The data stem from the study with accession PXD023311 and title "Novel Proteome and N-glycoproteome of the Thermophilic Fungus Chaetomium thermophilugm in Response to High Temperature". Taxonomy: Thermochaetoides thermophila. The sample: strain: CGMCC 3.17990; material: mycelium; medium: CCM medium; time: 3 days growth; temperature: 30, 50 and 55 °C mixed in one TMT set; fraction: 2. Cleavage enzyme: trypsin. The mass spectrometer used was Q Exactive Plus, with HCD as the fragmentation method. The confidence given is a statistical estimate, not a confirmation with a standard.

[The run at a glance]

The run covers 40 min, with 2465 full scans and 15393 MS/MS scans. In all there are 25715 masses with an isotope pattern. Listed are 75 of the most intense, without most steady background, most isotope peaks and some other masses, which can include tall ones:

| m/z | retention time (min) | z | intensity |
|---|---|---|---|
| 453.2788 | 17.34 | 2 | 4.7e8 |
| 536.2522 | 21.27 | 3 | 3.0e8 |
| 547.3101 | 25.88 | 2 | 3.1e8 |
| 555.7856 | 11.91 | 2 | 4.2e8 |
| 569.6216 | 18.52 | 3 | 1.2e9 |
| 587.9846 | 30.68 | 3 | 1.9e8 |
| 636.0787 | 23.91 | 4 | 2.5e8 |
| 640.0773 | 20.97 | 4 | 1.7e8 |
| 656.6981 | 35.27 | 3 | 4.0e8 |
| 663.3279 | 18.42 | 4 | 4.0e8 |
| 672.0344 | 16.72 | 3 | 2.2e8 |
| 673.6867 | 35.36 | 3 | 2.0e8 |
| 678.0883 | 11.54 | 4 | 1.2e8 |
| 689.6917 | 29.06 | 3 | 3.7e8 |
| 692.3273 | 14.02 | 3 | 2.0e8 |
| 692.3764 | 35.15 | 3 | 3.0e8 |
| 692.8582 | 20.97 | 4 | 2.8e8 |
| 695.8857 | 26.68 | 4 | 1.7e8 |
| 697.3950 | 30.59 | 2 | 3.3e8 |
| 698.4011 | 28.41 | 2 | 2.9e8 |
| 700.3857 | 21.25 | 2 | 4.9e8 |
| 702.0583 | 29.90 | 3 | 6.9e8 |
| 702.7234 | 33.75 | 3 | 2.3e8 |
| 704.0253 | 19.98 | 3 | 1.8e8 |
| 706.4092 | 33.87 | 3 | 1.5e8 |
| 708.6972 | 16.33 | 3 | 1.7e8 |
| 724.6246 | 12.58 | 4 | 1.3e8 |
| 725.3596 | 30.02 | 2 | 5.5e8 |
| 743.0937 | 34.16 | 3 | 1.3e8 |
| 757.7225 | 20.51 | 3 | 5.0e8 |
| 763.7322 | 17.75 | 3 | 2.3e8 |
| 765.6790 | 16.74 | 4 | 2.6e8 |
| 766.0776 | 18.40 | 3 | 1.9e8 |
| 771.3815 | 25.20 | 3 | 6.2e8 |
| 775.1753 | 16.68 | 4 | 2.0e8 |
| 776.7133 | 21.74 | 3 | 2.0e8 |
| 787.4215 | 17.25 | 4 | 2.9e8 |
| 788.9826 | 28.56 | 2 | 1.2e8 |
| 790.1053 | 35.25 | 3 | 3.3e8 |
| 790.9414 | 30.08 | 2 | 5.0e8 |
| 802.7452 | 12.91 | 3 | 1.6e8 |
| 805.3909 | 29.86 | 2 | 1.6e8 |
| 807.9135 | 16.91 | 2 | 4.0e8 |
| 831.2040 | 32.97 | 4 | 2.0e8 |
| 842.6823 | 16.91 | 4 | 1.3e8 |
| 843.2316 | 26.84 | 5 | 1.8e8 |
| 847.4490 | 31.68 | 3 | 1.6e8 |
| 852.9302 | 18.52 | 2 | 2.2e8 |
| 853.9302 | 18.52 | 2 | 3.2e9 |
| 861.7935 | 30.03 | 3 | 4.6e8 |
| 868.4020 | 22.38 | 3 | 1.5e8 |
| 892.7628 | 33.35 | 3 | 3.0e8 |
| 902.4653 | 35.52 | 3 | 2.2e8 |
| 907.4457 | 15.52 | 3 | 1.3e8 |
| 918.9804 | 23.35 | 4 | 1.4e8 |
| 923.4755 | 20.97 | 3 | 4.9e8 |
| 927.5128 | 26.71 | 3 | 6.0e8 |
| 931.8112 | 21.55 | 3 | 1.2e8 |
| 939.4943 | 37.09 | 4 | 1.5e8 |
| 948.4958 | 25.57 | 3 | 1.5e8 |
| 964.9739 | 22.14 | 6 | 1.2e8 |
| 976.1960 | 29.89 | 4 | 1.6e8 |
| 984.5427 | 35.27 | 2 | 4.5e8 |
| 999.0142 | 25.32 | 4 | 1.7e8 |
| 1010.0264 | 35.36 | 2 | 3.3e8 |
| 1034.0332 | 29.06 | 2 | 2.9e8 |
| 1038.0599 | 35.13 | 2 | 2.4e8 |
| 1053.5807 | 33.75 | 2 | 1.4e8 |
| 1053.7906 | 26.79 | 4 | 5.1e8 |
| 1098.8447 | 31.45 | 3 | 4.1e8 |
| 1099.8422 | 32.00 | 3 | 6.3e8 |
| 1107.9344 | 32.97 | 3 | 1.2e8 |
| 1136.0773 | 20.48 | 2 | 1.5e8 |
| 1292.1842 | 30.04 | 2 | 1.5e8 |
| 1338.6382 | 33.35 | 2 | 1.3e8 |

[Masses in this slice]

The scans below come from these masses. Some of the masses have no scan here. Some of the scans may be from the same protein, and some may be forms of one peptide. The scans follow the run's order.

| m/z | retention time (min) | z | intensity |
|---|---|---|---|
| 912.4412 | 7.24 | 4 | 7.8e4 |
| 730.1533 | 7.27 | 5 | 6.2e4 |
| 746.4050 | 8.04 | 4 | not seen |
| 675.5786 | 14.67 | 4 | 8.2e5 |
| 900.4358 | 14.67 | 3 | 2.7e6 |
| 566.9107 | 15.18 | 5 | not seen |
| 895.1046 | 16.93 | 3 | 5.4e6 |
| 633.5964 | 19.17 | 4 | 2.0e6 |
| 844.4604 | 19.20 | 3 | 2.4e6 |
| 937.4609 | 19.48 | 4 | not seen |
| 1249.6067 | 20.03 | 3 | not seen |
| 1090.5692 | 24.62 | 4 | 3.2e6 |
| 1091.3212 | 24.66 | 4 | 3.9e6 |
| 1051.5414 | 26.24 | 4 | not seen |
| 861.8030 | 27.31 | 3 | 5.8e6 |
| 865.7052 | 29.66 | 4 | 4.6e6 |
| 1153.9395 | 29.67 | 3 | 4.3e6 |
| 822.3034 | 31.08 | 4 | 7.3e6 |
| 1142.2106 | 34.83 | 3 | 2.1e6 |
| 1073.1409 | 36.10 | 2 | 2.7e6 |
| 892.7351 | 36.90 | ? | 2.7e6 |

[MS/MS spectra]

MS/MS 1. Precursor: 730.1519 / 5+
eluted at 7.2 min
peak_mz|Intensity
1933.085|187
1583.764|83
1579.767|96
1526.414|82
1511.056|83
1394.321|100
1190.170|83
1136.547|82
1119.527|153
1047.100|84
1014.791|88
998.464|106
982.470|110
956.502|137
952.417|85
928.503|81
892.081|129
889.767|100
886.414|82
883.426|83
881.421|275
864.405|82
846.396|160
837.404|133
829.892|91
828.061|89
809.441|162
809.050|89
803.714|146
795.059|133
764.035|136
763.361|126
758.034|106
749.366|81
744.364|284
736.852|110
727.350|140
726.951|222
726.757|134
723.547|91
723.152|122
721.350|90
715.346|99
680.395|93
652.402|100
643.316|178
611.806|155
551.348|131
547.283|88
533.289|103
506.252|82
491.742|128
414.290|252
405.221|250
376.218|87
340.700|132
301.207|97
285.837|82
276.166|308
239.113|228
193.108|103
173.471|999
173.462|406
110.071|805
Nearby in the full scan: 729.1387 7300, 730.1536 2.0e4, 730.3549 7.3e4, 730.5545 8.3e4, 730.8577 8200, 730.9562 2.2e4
Peaks accounted for:
276.166,y2
506.252,y4
643.316,y5
744.364,y6
881.421,y7
982.470,y8
491.742,y8^2
1119.527,y9
763.361,y19^3
809.050,y20^3
301.207,b1
414.290,b2
551.348,b3
680.395,b4
340.700,b4^2
809.441,b5
405.221,b5^2
956.502,b6
547.283,b7^2
611.806,b8^2
764.035,b17^3
1136.547,b17-18^2
652.402,a4
928.503,a6
239.113,int(HT)
110.071,immonium H
Ranked matches:
* (tmt)-AIHEEFHEHHRPQSSHTHTHTHTHTETR, 99%

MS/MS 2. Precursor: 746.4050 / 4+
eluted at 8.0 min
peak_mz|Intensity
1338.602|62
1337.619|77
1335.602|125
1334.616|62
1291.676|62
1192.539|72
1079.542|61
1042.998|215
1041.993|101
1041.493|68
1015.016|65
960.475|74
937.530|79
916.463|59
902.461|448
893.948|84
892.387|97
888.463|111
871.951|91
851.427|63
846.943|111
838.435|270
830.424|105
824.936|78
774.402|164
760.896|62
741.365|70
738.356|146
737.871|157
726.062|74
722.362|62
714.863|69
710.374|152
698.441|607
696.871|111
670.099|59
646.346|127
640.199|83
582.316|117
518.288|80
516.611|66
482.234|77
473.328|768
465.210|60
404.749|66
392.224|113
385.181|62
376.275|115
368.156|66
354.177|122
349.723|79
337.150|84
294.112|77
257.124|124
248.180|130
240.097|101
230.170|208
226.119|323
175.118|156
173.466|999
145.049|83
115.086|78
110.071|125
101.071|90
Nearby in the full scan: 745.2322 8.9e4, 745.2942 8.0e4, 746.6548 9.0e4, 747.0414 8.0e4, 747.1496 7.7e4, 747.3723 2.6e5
Peaks accounted for:
376.275,y1
473.328,y2
698.441,y4
349.723,y4^2
518.288,b6^2
582.316,b7^2
1291.676,b8
646.346,b8^2
710.374,b9^2
774.402,b10^2
516.611,b10^3
838.435,b11^2
902.461,b12^2
1015.016,b14^2
937.530,y6-17
893.948,b12-17^2
354.177,int(QQP)
385.181,int(QQQ)
482.234,int(QQQP)
101.071,immonium Q
110.071,immonium H
230.170,whole tag
Ranked matches:
* (tmt)-RHQQQQQQQQQQPQQQPQPK(tmt), 90%

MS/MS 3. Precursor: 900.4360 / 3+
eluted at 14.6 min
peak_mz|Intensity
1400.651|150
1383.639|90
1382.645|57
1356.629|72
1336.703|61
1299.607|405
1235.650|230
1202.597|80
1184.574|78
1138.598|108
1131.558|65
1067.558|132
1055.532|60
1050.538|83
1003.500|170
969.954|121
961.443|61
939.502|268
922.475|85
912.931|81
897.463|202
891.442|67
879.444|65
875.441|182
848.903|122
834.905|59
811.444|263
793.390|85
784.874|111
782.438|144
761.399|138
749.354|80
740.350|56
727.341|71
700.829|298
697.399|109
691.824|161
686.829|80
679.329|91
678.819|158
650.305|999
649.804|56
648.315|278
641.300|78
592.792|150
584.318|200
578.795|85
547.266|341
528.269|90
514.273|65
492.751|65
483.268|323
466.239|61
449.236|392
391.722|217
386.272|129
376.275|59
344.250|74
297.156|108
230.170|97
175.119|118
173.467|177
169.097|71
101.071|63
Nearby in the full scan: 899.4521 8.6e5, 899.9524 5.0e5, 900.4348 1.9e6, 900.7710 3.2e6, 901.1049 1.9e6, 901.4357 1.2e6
Peaks accounted for:
175.119,y1
547.266,y4
648.315,y5
761.399,y6
875.441,y7
1003.500,y8
1131.558,y9
1202.597,y10
386.272,b1
782.438,b5
391.722,b5^2
897.463,b6
449.236,b6^2
492.751,b7^2
1055.532,b8
528.269,b8^2
1184.574,b9
592.792,b9^2
1299.607,b10
650.305,b10^2
1400.651,b11
700.829,b11^2
749.354,b12^2
784.874,b13^2
848.903,b14^2
912.931,b15^2
969.954,b16^2
483.268,y4-64
584.318,y5-64
697.399,y6-64
811.444,y7-64
939.502,y8-64
1067.558,y9-64
1138.598,y10-64
1235.650,y11-64
1336.703,y12-64
879.444,b6-18
641.300,b10-18^2
1382.645,b11-18
691.824,b11-18^2
740.350,b12-18^2
961.443,b16-17^2
169.097,int(PA)
297.156,int(PAQ)
101.071,immonium Q
230.170,whole tag
1383.639,b11-18 iso1
Ranked matches:
* (tmt)-RPSPDDSAEDTPAQQNITPM(ox)QR, 99%

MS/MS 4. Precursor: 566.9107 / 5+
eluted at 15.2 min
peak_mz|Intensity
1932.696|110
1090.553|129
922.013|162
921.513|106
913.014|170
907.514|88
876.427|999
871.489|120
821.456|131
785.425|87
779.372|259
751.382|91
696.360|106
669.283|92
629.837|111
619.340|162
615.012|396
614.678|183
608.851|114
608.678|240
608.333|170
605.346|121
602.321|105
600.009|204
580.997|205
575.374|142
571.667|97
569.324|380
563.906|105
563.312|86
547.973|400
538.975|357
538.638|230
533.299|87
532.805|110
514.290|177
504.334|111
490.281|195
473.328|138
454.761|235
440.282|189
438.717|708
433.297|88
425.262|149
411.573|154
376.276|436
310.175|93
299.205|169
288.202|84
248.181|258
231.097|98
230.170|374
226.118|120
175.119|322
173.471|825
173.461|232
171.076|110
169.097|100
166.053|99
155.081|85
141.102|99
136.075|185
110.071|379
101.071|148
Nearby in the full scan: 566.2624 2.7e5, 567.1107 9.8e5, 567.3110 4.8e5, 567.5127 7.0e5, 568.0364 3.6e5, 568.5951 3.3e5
Peaks accounted for:
175.119,y1
288.202,y2
425.262,y3
619.340,y4
310.175,y4^2
779.372,y5
876.427,y6
438.717,y6^2
1090.553,y8
751.382,y12^2
454.761,b7^2
490.281,b8^2
411.573,b10^3
514.290,b13^3
821.456,b14^2
547.973,b14^3
580.997,b15^3
921.513,b16^2
614.678,b16^3
602.321,y4-17
440.282,b2-17
563.312,parent-18^5
141.102,int(AP-28)
155.081,int(PG)
169.097,int(AP)
226.118,int(APG)
110.071,immonium H
230.170,whole tag
615.012,b16^3 iso1
922.013,b16^2 iso1
Ranked matches:
* (tmt)-RAPAPGEAPRPPNTVTIPC(cam)H(cam)HIR, 75%
* anything else, 25%

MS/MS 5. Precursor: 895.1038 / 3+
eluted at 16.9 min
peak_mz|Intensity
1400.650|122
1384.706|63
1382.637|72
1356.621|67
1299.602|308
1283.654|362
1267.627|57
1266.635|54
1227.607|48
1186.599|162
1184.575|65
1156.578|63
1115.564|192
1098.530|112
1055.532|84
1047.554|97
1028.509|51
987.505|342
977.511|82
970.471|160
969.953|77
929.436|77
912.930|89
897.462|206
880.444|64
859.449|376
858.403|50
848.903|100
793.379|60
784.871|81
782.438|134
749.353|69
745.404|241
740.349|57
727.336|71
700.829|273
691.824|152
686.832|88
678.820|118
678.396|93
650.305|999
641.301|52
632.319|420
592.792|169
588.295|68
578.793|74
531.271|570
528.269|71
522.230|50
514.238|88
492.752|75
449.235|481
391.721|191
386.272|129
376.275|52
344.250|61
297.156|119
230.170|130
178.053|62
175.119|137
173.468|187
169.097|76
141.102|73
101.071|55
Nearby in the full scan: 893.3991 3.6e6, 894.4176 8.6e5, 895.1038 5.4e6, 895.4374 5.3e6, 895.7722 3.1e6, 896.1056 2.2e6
Compared with scan 3, the neutral mass is about 16.00 Da lighter. Shared peaks include that scan's b11, b11^2, b12^2, b13^2, b14^2, b15^2, b16^2 and y1. Moved by the same mass: that scan's y4 to 531.271, y5 to 632.319, y6 to 745.404, y7 to 859.449, y8 to 987.505.
Peaks accounted for:
175.119,y1
531.271,y4
632.319,y5
745.404,y6
859.449,y7
987.505,y8
1115.564,y9
1186.599,y10
1283.654,y11
1384.706,y12
386.272,b1
782.438,b5
391.721,b5^2
897.462,b6
449.235,b6^2
492.752,b7^2
1055.532,b8
528.269,b8^2
1184.575,b9
592.792,b9^2
1299.602,b10
650.305,b10^2
1400.650,b11
700.829,b11^2
749.353,b12^2
784.871,b13^2
848.903,b14^2
912.930,b15^2
969.953,b16^2
970.471,y8-17
1098.530,y9-17
1266.635,y11-17
880.444,b6-17
641.301,b10-18^2
1382.637,b11-18
691.824,b11-18^2
740.349,b12-18^2
1156.578,a9
141.102,int(PA-28)
169.097,int(PA)
297.156,int(PAQ)
101.071,immonium Q
230.170,whole tag
1267.627,y11-17 iso1
Ranked matches:
* (tmt)-RPSPDDSAEDTPAQQNITPMQR, 99%

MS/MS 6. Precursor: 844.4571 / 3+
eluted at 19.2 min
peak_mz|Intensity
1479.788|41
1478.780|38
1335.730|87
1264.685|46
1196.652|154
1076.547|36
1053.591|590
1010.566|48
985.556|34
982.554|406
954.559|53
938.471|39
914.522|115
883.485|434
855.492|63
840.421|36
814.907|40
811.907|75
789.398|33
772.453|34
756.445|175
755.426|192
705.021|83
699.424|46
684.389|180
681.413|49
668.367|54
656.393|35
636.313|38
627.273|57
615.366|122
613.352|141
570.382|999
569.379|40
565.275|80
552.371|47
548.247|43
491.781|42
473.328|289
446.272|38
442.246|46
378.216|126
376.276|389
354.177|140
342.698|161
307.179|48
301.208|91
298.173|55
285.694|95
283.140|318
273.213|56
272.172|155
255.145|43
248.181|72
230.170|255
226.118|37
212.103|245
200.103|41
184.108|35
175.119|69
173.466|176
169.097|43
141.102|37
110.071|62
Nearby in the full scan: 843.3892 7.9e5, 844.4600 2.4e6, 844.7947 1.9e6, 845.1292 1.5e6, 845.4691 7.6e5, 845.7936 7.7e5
Peaks accounted for:
376.276,y1
473.328,y2
570.382,y3
285.694,y3^2
699.424,y4
756.445,y5
914.522,y7
985.556,y8
1196.652,y10
1478.780,y13
301.208,b1
613.352,b4
684.389,b5
755.426,b6
883.485,b7
982.554,b8
1053.591,b9
1264.685,b11
1335.730,b12
552.371,y3-18
681.413,y4-18
273.213,a1
656.393,a5
855.492,a7
954.559,a8
141.102,int(AP-28)
169.097,int(AP)
184.108,int(PN-28)
200.103,int(QA)
212.103,int(PN)
283.140,int(APN)
354.177,int(APNA)
565.275,int(PNAPNA)
230.170,whole tag
1479.788,y13 iso1
Ranked matches:
* (tmt)-APSQAAQVAPNAPNAASGEPPK(tmt), 99%

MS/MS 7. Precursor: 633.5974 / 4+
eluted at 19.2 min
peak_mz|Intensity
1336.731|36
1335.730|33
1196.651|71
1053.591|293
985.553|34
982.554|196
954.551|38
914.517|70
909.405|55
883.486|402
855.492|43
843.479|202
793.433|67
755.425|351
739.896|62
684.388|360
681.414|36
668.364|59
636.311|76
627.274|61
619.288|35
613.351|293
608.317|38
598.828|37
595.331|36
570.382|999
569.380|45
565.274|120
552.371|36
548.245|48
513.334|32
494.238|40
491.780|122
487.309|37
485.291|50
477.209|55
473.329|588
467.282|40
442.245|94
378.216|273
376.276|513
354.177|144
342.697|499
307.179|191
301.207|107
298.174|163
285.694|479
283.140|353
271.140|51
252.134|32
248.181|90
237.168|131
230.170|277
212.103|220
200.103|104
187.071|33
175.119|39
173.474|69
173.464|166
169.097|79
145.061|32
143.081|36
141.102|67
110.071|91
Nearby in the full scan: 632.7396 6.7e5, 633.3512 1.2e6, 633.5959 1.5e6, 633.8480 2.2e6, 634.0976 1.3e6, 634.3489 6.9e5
The same neutral mass as scan 6, in a different charge state and at about the same time. The peaks in common include scan 6's b12, y1, y2, y3, y3^2, y7, y8 and y10.
Peaks accounted for:
376.276,y1
473.329,y2
237.168,y2^2
570.382,y3
285.694,y3^2
843.479,y6
914.517,y7
985.553,y8
1196.651,y10
598.828,y10^2
739.896,y13^2
301.207,b1
485.291,b3
613.351,b4
684.388,b5
755.425,b6
883.486,b7
982.554,b8
1053.591,b9
1335.730,b12
552.371,y3-18
681.414,y4-18
467.282,b3-18
855.492,a7
141.102,int(AP-28)
143.081,int(AA)
145.061,int(SG)
169.097,int(AP)
187.071,int(GE)
200.103,int(QA)
212.103,int(PN)
271.140,int(QAA)
283.140,int(APN)
354.177,int(APNA)
494.238,int(PNAPN)
565.274,int(PNAPNA)
230.170,whole tag
1336.731,b12 iso1
Ranked matches:
* (tmt)-APSQAAQVAPNAPNAASGEPPK(tmt), 99%

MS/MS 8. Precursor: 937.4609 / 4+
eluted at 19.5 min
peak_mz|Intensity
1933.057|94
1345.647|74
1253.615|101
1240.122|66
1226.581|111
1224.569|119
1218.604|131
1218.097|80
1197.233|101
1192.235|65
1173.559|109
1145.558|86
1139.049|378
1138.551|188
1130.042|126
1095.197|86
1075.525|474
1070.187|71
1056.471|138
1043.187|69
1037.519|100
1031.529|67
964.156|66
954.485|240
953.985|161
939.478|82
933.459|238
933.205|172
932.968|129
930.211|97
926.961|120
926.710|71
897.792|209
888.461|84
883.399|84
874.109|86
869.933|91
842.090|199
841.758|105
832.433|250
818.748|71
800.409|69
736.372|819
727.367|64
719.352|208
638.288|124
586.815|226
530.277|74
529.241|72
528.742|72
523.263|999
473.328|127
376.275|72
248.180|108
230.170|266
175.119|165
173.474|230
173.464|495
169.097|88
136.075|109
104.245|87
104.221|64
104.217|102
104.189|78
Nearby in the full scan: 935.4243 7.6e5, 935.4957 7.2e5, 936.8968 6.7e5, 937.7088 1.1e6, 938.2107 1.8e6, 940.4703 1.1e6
Peaks accounted for:
175.119,y1
523.263,y5
638.288,y6
1056.471,y10
528.742,y10^2
1224.569,y12
1138.551,y23^2
719.352,b7
832.433,b8
586.815,b11^2
736.372,b14^2
800.409,b15^2
841.758,b25^3
874.109,b26^3
897.792,b27^3
1075.525,b32^3
1130.042,y23-17^2
727.367,b14-18^2
869.933,b16-17^2
953.985,b18-17^2
1218.097,b24-17^2
1253.615,b25-17^2
933.205,parent-17^4
169.097,int(PA)
529.241,int(PGPGGY)
136.075,immonium Y
230.170,whole tag
842.090,b25^3 iso1
933.459,parent-17^4 iso1
954.485,b18-17^2 iso1
1139.049,y23^2 iso1
1218.604,b24-17^2 iso1
Ranked matches:
* (tmt)-SGGSGSGLPSRPSDQRPAPGPGGYAPAPTGYDGYAGR, 90%

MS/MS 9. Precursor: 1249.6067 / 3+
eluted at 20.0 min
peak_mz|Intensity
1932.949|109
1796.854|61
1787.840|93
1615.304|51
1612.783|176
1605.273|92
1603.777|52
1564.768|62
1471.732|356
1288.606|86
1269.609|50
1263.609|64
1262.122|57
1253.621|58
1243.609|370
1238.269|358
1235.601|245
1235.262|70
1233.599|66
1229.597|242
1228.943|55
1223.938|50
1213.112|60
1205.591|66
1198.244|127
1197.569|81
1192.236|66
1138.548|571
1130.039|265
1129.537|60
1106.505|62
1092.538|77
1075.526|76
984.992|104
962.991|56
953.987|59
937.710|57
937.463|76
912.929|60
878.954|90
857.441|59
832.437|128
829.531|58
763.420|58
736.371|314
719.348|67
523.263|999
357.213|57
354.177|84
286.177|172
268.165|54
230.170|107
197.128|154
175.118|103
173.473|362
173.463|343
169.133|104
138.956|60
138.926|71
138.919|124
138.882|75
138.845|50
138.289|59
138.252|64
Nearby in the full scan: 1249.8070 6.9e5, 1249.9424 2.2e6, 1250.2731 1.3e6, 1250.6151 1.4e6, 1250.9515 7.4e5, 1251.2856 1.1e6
Same neutral mass as scan 8, in a different charge state. Shared peaks include that scan's b7, b8, b14^2, y1, y5 and y23^2.
Peaks accounted for:
175.118,y1
523.263,y5
1138.548,y23^2
719.348,b7
832.437,b8
1471.732,b14
736.371,b14^2
1262.122,b25^2
1612.783,b32^2
1129.537,y23-18^2
1130.039,y23-17^2
953.987,b18-17^2
1253.621,b25-17^2
1603.777,b32-18^2
1243.609,parent-18^3
268.165,int(GLP)
230.170,whole tag
Ranked matches:
* (tmt)-SGGSGSGLPSRPSDQRPAPGPGGYAPAPTGYDGYAGR, 60%
* anything else, 40%

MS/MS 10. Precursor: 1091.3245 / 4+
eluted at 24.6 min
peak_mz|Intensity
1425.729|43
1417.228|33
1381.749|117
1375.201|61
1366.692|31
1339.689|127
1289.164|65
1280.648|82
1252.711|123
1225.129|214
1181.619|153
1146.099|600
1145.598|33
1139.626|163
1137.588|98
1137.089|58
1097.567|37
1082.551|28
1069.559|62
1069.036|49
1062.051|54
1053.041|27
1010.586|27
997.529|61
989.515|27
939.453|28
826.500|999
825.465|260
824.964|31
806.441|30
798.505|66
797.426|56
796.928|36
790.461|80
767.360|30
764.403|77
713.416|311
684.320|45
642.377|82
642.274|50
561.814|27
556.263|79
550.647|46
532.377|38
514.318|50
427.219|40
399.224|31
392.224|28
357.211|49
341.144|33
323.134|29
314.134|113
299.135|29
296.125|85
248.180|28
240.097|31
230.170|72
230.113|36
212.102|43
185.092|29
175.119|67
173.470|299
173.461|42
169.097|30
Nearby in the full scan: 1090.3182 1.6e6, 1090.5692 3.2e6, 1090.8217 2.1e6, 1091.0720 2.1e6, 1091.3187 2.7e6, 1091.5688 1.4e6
Peaks accounted for:
175.119,y1
532.377,y2
790.461,y4
825.465,y10^2
550.647,y10^3
997.529,y13^2
1062.051,y14^2
1097.567,y15^2
1146.099,y16^2
764.403,y16^3
1181.619,y17^2
1225.129,y18^2
1289.164,y19^2
1339.689,y20^2
1375.201,y21^2
1425.729,y22^2
514.318,b3
642.377,b4
713.416,b5
826.500,b6
1010.586,b8
1139.626,b9
1252.711,b10
1381.749,b11
1053.041,y14-18^2
1137.089,y16-18^2
1137.588,y16-17^2
1280.648,y19-17^2
1366.692,y21-17^2
1417.228,y22-17^2
798.505,a6
169.097,int(AP)
185.092,int(PS)
212.102,int(QT-18)
230.113,int(QT)
296.125,int(PSE-18)
314.134,int(PSE)
427.219,int(LPSE)
556.263,int(PSEIE)
642.274,int(PAEQTD)
684.320,int(PSEIEQ)
230.170,whole tag
Ranked matches:
* (tmt)-VGQQALPSEIEQTATQSAPAEQTDGQTTK(tmt)DEEK(tmt)R picked at isotope +3, 98%

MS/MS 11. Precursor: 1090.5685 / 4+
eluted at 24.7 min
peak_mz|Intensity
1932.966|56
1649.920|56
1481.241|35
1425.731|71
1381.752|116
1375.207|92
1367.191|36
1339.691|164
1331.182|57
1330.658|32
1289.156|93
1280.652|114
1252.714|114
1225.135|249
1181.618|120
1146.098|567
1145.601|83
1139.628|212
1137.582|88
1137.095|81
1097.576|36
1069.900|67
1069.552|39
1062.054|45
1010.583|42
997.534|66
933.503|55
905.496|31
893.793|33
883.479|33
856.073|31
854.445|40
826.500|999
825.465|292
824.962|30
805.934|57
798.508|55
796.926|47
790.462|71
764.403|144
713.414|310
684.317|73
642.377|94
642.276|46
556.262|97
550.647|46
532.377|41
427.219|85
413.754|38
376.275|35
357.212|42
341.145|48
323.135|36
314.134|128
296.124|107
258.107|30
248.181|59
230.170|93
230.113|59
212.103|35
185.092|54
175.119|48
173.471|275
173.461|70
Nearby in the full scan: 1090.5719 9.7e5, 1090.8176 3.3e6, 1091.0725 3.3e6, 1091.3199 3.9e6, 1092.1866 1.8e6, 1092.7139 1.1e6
Peaks accounted for:
175.119,y1
532.377,y2
790.462,y4
905.496,y5
1649.920,y10
825.465,y10^2
550.647,y10^3
933.503,y12^2
997.534,y13^2
1062.054,y14^2
1097.576,y15^2
1146.098,y16^2
764.403,y16^3
1181.618,y17^2
1225.135,y18^2
1289.156,y19^2
1339.691,y20^2
1375.207,y21^2
1425.731,y22^2
642.377,b4
713.414,b5
826.500,b6
1010.583,b8
1139.628,b9
1252.714,b10
1381.752,b11
1137.095,y16-18^2
1137.582,y16-17^2
1280.652,y19-17^2
1331.182,y20-17^2
1481.241,y23-17^2
798.508,a6
185.092,int(PS)
212.103,int(QT-18)
230.113,int(QT)
258.107,int(EQ)
296.124,int(PSE-18)
314.134,int(PSE)
427.219,int(LPSE)
556.262,int(PSEIE)
642.276,int(PAEQTD)
684.317,int(PSEIEQ)
230.170,whole tag
Ranked matches:
* (tmt)-VGQQALPSEIEQTATQSAPAEQTDGQTTK(tmt)DEEK(tmt)R, 99%

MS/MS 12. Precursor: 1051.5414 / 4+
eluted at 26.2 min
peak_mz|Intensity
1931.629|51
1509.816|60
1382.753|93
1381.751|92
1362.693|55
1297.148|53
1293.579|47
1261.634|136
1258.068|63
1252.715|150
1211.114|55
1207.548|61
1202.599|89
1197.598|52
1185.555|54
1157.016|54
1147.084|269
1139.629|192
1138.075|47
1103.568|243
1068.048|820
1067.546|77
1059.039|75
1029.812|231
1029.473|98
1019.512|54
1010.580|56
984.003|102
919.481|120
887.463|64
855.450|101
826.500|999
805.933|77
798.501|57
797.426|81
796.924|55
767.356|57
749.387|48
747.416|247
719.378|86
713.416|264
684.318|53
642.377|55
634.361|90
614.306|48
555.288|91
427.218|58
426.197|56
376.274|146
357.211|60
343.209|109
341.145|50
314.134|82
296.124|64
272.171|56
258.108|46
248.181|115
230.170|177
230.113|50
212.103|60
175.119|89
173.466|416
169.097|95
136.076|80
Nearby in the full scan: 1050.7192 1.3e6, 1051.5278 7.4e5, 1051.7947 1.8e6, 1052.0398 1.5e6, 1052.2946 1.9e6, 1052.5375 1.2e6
Compared with scan 11, this peptide measures about 156.11 Da lighter. Shared peaks include that scan's b4, b5, b6, b8, b9, b10 and b11. Shifted by that mass, divided by the ion's charge: that scan's y2 to 376.274 (y1 here), y4 to 634.361 (y3 here), y5 to 749.387 (y4 here), y10^2 to 747.416 (y9^2 here), y12^2 to 855.450 (y11^2 here).
Peaks accounted for:
376.274,y1
634.361,y3
749.387,y4
747.416,y9^2
855.450,y11^2
919.481,y12^2
984.003,y13^2
1019.512,y14^2
1068.048,y15^2
1103.568,y16^2
1147.084,y17^2
1211.114,y18^2
1261.634,y19^2
1297.148,y20^2
642.377,b4
713.416,b5
826.500,b6
1010.580,b8
1139.629,b9
1252.715,b10
1381.751,b11
1509.816,b12
1059.039,y15-18^2
1138.075,y17-18^2
1202.599,y18-17^2
798.501,a6
169.097,int(AP)
212.103,int(QT-18)
230.113,int(QT)
258.108,int(EQ)
296.124,int(PSE-18)
314.134,int(PSE)
426.197,int(PAEQ)
427.218,int(LPSE)
684.318,int(PSEIEQ)
230.170,whole tag
1382.753,b11 iso1
Ranked matches:
* (tmt)-VGQQALPSEIEQTATQSAPAEQTDGQTTK(tmt)DEEK(tmt), 99%

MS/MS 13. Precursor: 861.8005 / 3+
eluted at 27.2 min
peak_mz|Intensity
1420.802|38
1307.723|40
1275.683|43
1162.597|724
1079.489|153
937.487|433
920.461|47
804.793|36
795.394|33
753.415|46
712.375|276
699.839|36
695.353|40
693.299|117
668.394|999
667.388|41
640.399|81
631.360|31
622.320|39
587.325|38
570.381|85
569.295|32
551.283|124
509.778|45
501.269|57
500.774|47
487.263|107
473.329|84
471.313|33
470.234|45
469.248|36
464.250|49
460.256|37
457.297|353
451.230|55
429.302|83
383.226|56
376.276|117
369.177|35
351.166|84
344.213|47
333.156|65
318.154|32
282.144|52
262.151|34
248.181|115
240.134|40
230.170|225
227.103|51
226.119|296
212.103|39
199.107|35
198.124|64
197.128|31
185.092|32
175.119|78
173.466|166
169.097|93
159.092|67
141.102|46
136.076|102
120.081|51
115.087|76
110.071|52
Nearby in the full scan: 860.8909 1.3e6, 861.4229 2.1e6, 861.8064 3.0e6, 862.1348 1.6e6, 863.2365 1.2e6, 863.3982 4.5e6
Peaks accounted for:
175.119,y1
262.151,y2
487.263,y4
712.375,y6
937.487,y8
469.248,y8^2
1162.597,y10
1275.683,y11
344.213,b2
457.297,b3
668.394,b5
1307.723,b12
1420.802,b13
470.234,y4-17
695.353,y6-17
920.461,y8-17
429.302,a3
640.399,a5
185.092,int(PS)
198.124,int(PQ-28)
212.103,int(PN)
226.119,int(PQ)
282.144,int(PPS)
369.177,int(PPSS)
451.230,int(PQPQ)
569.295,int(PPSSLS)
230.170,whole tag
Ranked matches:
* (tmt)-GGIPNPPSSLSALPQPQPQPQSR picked at isotope +1, 90%

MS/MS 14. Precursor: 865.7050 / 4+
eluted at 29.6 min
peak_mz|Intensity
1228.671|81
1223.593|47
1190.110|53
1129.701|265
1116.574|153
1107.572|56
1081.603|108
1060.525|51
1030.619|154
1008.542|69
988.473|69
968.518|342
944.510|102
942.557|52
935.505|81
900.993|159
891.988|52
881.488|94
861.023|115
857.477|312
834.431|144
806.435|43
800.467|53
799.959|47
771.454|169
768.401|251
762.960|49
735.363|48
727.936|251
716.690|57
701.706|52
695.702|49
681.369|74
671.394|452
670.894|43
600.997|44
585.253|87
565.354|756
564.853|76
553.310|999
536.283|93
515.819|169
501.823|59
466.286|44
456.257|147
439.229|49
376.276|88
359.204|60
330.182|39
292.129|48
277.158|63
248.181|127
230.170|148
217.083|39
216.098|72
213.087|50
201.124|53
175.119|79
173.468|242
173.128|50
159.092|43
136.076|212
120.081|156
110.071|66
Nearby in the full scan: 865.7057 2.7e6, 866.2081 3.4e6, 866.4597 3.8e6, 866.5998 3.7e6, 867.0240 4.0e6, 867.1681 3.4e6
Peaks accounted for:
175.119,y1
359.204,y3
456.257,y4
553.310,y5
277.158,y5^2
681.369,y6
768.401,y7
881.488,y8
968.518,y9
1081.603,y10
1228.671,y11
466.286,b5^2
515.819,b6^2
1129.701,b7
565.354,b7^2
671.394,b9^2
727.936,b10^2
771.454,b11^2
799.959,b12^2
857.477,b13^2
900.993,b14^2
944.510,b15^2
1008.542,b16^2
1116.574,b18^2
1190.110,b19^2
439.229,y4-17
536.283,y5-17
891.988,b14-18^2
935.505,b15-18^2
1107.572,b18-18^2
173.128,int(LS-28)
201.124,int(LS)
213.087,int(PD)
216.098,int(SQ)
217.083,int(SE)
585.253,int(PDLSGD)
120.081,immonium F
230.170,whole tag
800.467,b12^2 iso1
Ranked matches:
* (tmt)-K(tmt)TGEGVVPDLSGDSSQSEFISISQPPPSR, 99%

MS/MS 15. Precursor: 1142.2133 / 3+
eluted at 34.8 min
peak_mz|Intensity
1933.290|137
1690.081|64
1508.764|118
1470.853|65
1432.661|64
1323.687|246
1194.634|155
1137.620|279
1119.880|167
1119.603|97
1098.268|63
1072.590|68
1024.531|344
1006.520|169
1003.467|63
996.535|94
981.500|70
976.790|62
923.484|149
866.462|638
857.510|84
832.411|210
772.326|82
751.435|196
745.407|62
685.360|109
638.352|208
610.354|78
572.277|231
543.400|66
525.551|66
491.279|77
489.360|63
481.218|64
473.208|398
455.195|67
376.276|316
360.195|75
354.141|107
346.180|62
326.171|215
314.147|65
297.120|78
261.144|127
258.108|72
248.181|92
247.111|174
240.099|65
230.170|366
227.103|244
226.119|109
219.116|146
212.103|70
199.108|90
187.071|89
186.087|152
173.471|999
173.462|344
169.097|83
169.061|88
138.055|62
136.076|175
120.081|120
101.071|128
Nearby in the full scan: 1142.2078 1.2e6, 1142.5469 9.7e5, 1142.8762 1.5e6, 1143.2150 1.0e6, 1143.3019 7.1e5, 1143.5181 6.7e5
Peaks accounted for:
261.144,y2
832.411,y7
491.279,b3
638.352,b4
751.435,b5
866.462,b6
923.484,b7
1024.531,b8
1137.620,b9
1194.634,b10
1323.687,b11
1508.764,b13
1006.520,b8-18
1119.603,b9-18
610.354,a4
996.535,a8
314.147,int(GQQ)
326.171,int(PEV)
346.180,int(VM(ox)V)
360.195,int(M(ox)VI)
473.208,int(PEVM(ox))
572.277,int(PEVM(ox)V)
685.360,int(PEVM(ox)VI)
101.071,immonium Q
120.081,immonium F
230.170,whole tag
Ranked matches:
* (tmt)-GFGFLDGTLGEGQQESGQGQGQGQPEVM(ox)VIE, 90%

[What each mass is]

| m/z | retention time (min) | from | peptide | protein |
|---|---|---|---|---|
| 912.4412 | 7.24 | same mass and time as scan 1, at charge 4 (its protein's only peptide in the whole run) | (tmt)-AIHEEFHEHHRPQSSHTHTHTHTHTETR | Putative woronin body protein (G0S1L2) (rests on one peptide) |
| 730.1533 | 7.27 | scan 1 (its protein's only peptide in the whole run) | (tmt)-AIHEEFHEHHRPQSSHTHTHTHTHTETR | Putative woronin body protein (G0S1L2) (rests on one peptide) |
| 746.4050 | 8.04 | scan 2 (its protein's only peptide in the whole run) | (tmt)-RHQQQQQQQQQQPQQQPQPK(tmt) | PHD-type domain-containing protein (G0S6H6) (rests on one peptide) |
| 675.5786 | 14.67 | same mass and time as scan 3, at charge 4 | (tmt)-RPSPDDSAEDTPAQQNITPM(ox)QR | Mediator complex subunit 15 KIX domain-containing protein (G0SHL5) |
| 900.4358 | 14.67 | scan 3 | (tmt)-RPSPDDSAEDTPAQQNITPM(ox)QR | Mediator complex subunit 15 KIX domain-containing protein (G0SHL5) |
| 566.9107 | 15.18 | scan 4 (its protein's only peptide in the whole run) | (tmt)-RAPAPGEAPRPPNTVTIPC(cam)H(cam)HIR (uncertain) | Putative woronin body protein (G0S1L2), if the peptide is right (rests on one peptide) |
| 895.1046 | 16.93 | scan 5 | (tmt)-RPSPDDSAEDTPAQQNITPMQR | Mediator complex subunit 15 KIX domain-containing protein (G0SHL5) |
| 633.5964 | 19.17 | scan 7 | (tmt)-APSQAAQVAPNAPNAASGEPPK(tmt) | Mediator complex subunit 15 KIX domain-containing protein (G0SHL5) |
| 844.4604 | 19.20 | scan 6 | (tmt)-APSQAAQVAPNAPNAASGEPPK(tmt) | Mediator complex subunit 15 KIX domain-containing protein (G0SHL5) |
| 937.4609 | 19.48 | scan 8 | (tmt)-SGGSGSGLPSRPSDQRPAPGPGGYAPAPTGYDGYAGR | Vesicular-fusion protein SEC18 (G0RYH0) |
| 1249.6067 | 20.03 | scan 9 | (tmt)-SGGSGSGLPSRPSDQRPAPGPGGYAPAPTGYDGYAGR (uncertain) | Vesicular-fusion protein SEC18 (G0RYH0), if the peptide is right |
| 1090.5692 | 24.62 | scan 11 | (tmt)-VGQQALPSEIEQTATQSAPAEQTDGQTTK(tmt)DEEK(tmt)R | Uncharacterized protein (G0S742) |
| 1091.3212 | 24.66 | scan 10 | (tmt)-VGQQALPSEIEQTATQSAPAEQTDGQTTK(tmt)DEEK(tmt)R picked at isotope +3 | Uncharacterized protein (G0S742) |
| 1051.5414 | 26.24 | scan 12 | (tmt)-VGQQALPSEIEQTATQSAPAEQTDGQTTK(tmt)DEEK(tmt) | Uncharacterized protein (G0S742) |
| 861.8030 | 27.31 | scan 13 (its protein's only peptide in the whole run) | (tmt)-GGIPNPPSSLSALPQPQPQPQSR picked at isotope +1 | Zn(2)-C6 fungal-type domain-containing protein (G0S4M6) (rests on one peptide) |
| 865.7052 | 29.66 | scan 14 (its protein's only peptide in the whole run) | (tmt)-K(tmt)TGEGVVPDLSGDSSQSEFISISQPPPSR | Putative TATA binding protein interacting protein (G0S784) (rests on one peptide) |
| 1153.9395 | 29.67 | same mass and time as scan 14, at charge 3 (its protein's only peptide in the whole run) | (tmt)-K(tmt)TGEGVVPDLSGDSSQSEFISISQPPPSR | Putative TATA binding protein interacting protein (G0S784) (rests on one peptide) |
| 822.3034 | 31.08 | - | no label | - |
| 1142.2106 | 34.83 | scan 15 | (tmt)-GFGFLDGTLGEGQQESGQGQGQGQPEVM(ox)VIE | Mediator complex subunit 15 KIX domain-containing protein (G0SHL5) |
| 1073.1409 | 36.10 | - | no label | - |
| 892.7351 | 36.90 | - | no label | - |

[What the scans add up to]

- Scans 3, 5, 6, 7 and 15: 3 peptides of Mediator complex subunit 15 KIX domain-containing protein (CTHT_0070460, G0SHL5, Chaetomium thermophilum). These scans cover residues 978-1021 and 1595-1625 of its 1625 residues.
- Scans 10, 11 and 12: 2 peptides of Uncharacterized protein (CTHT_0027360, G0S742, Chaetomium thermophilum). These scans cover residues 59-92 of its 428 residues.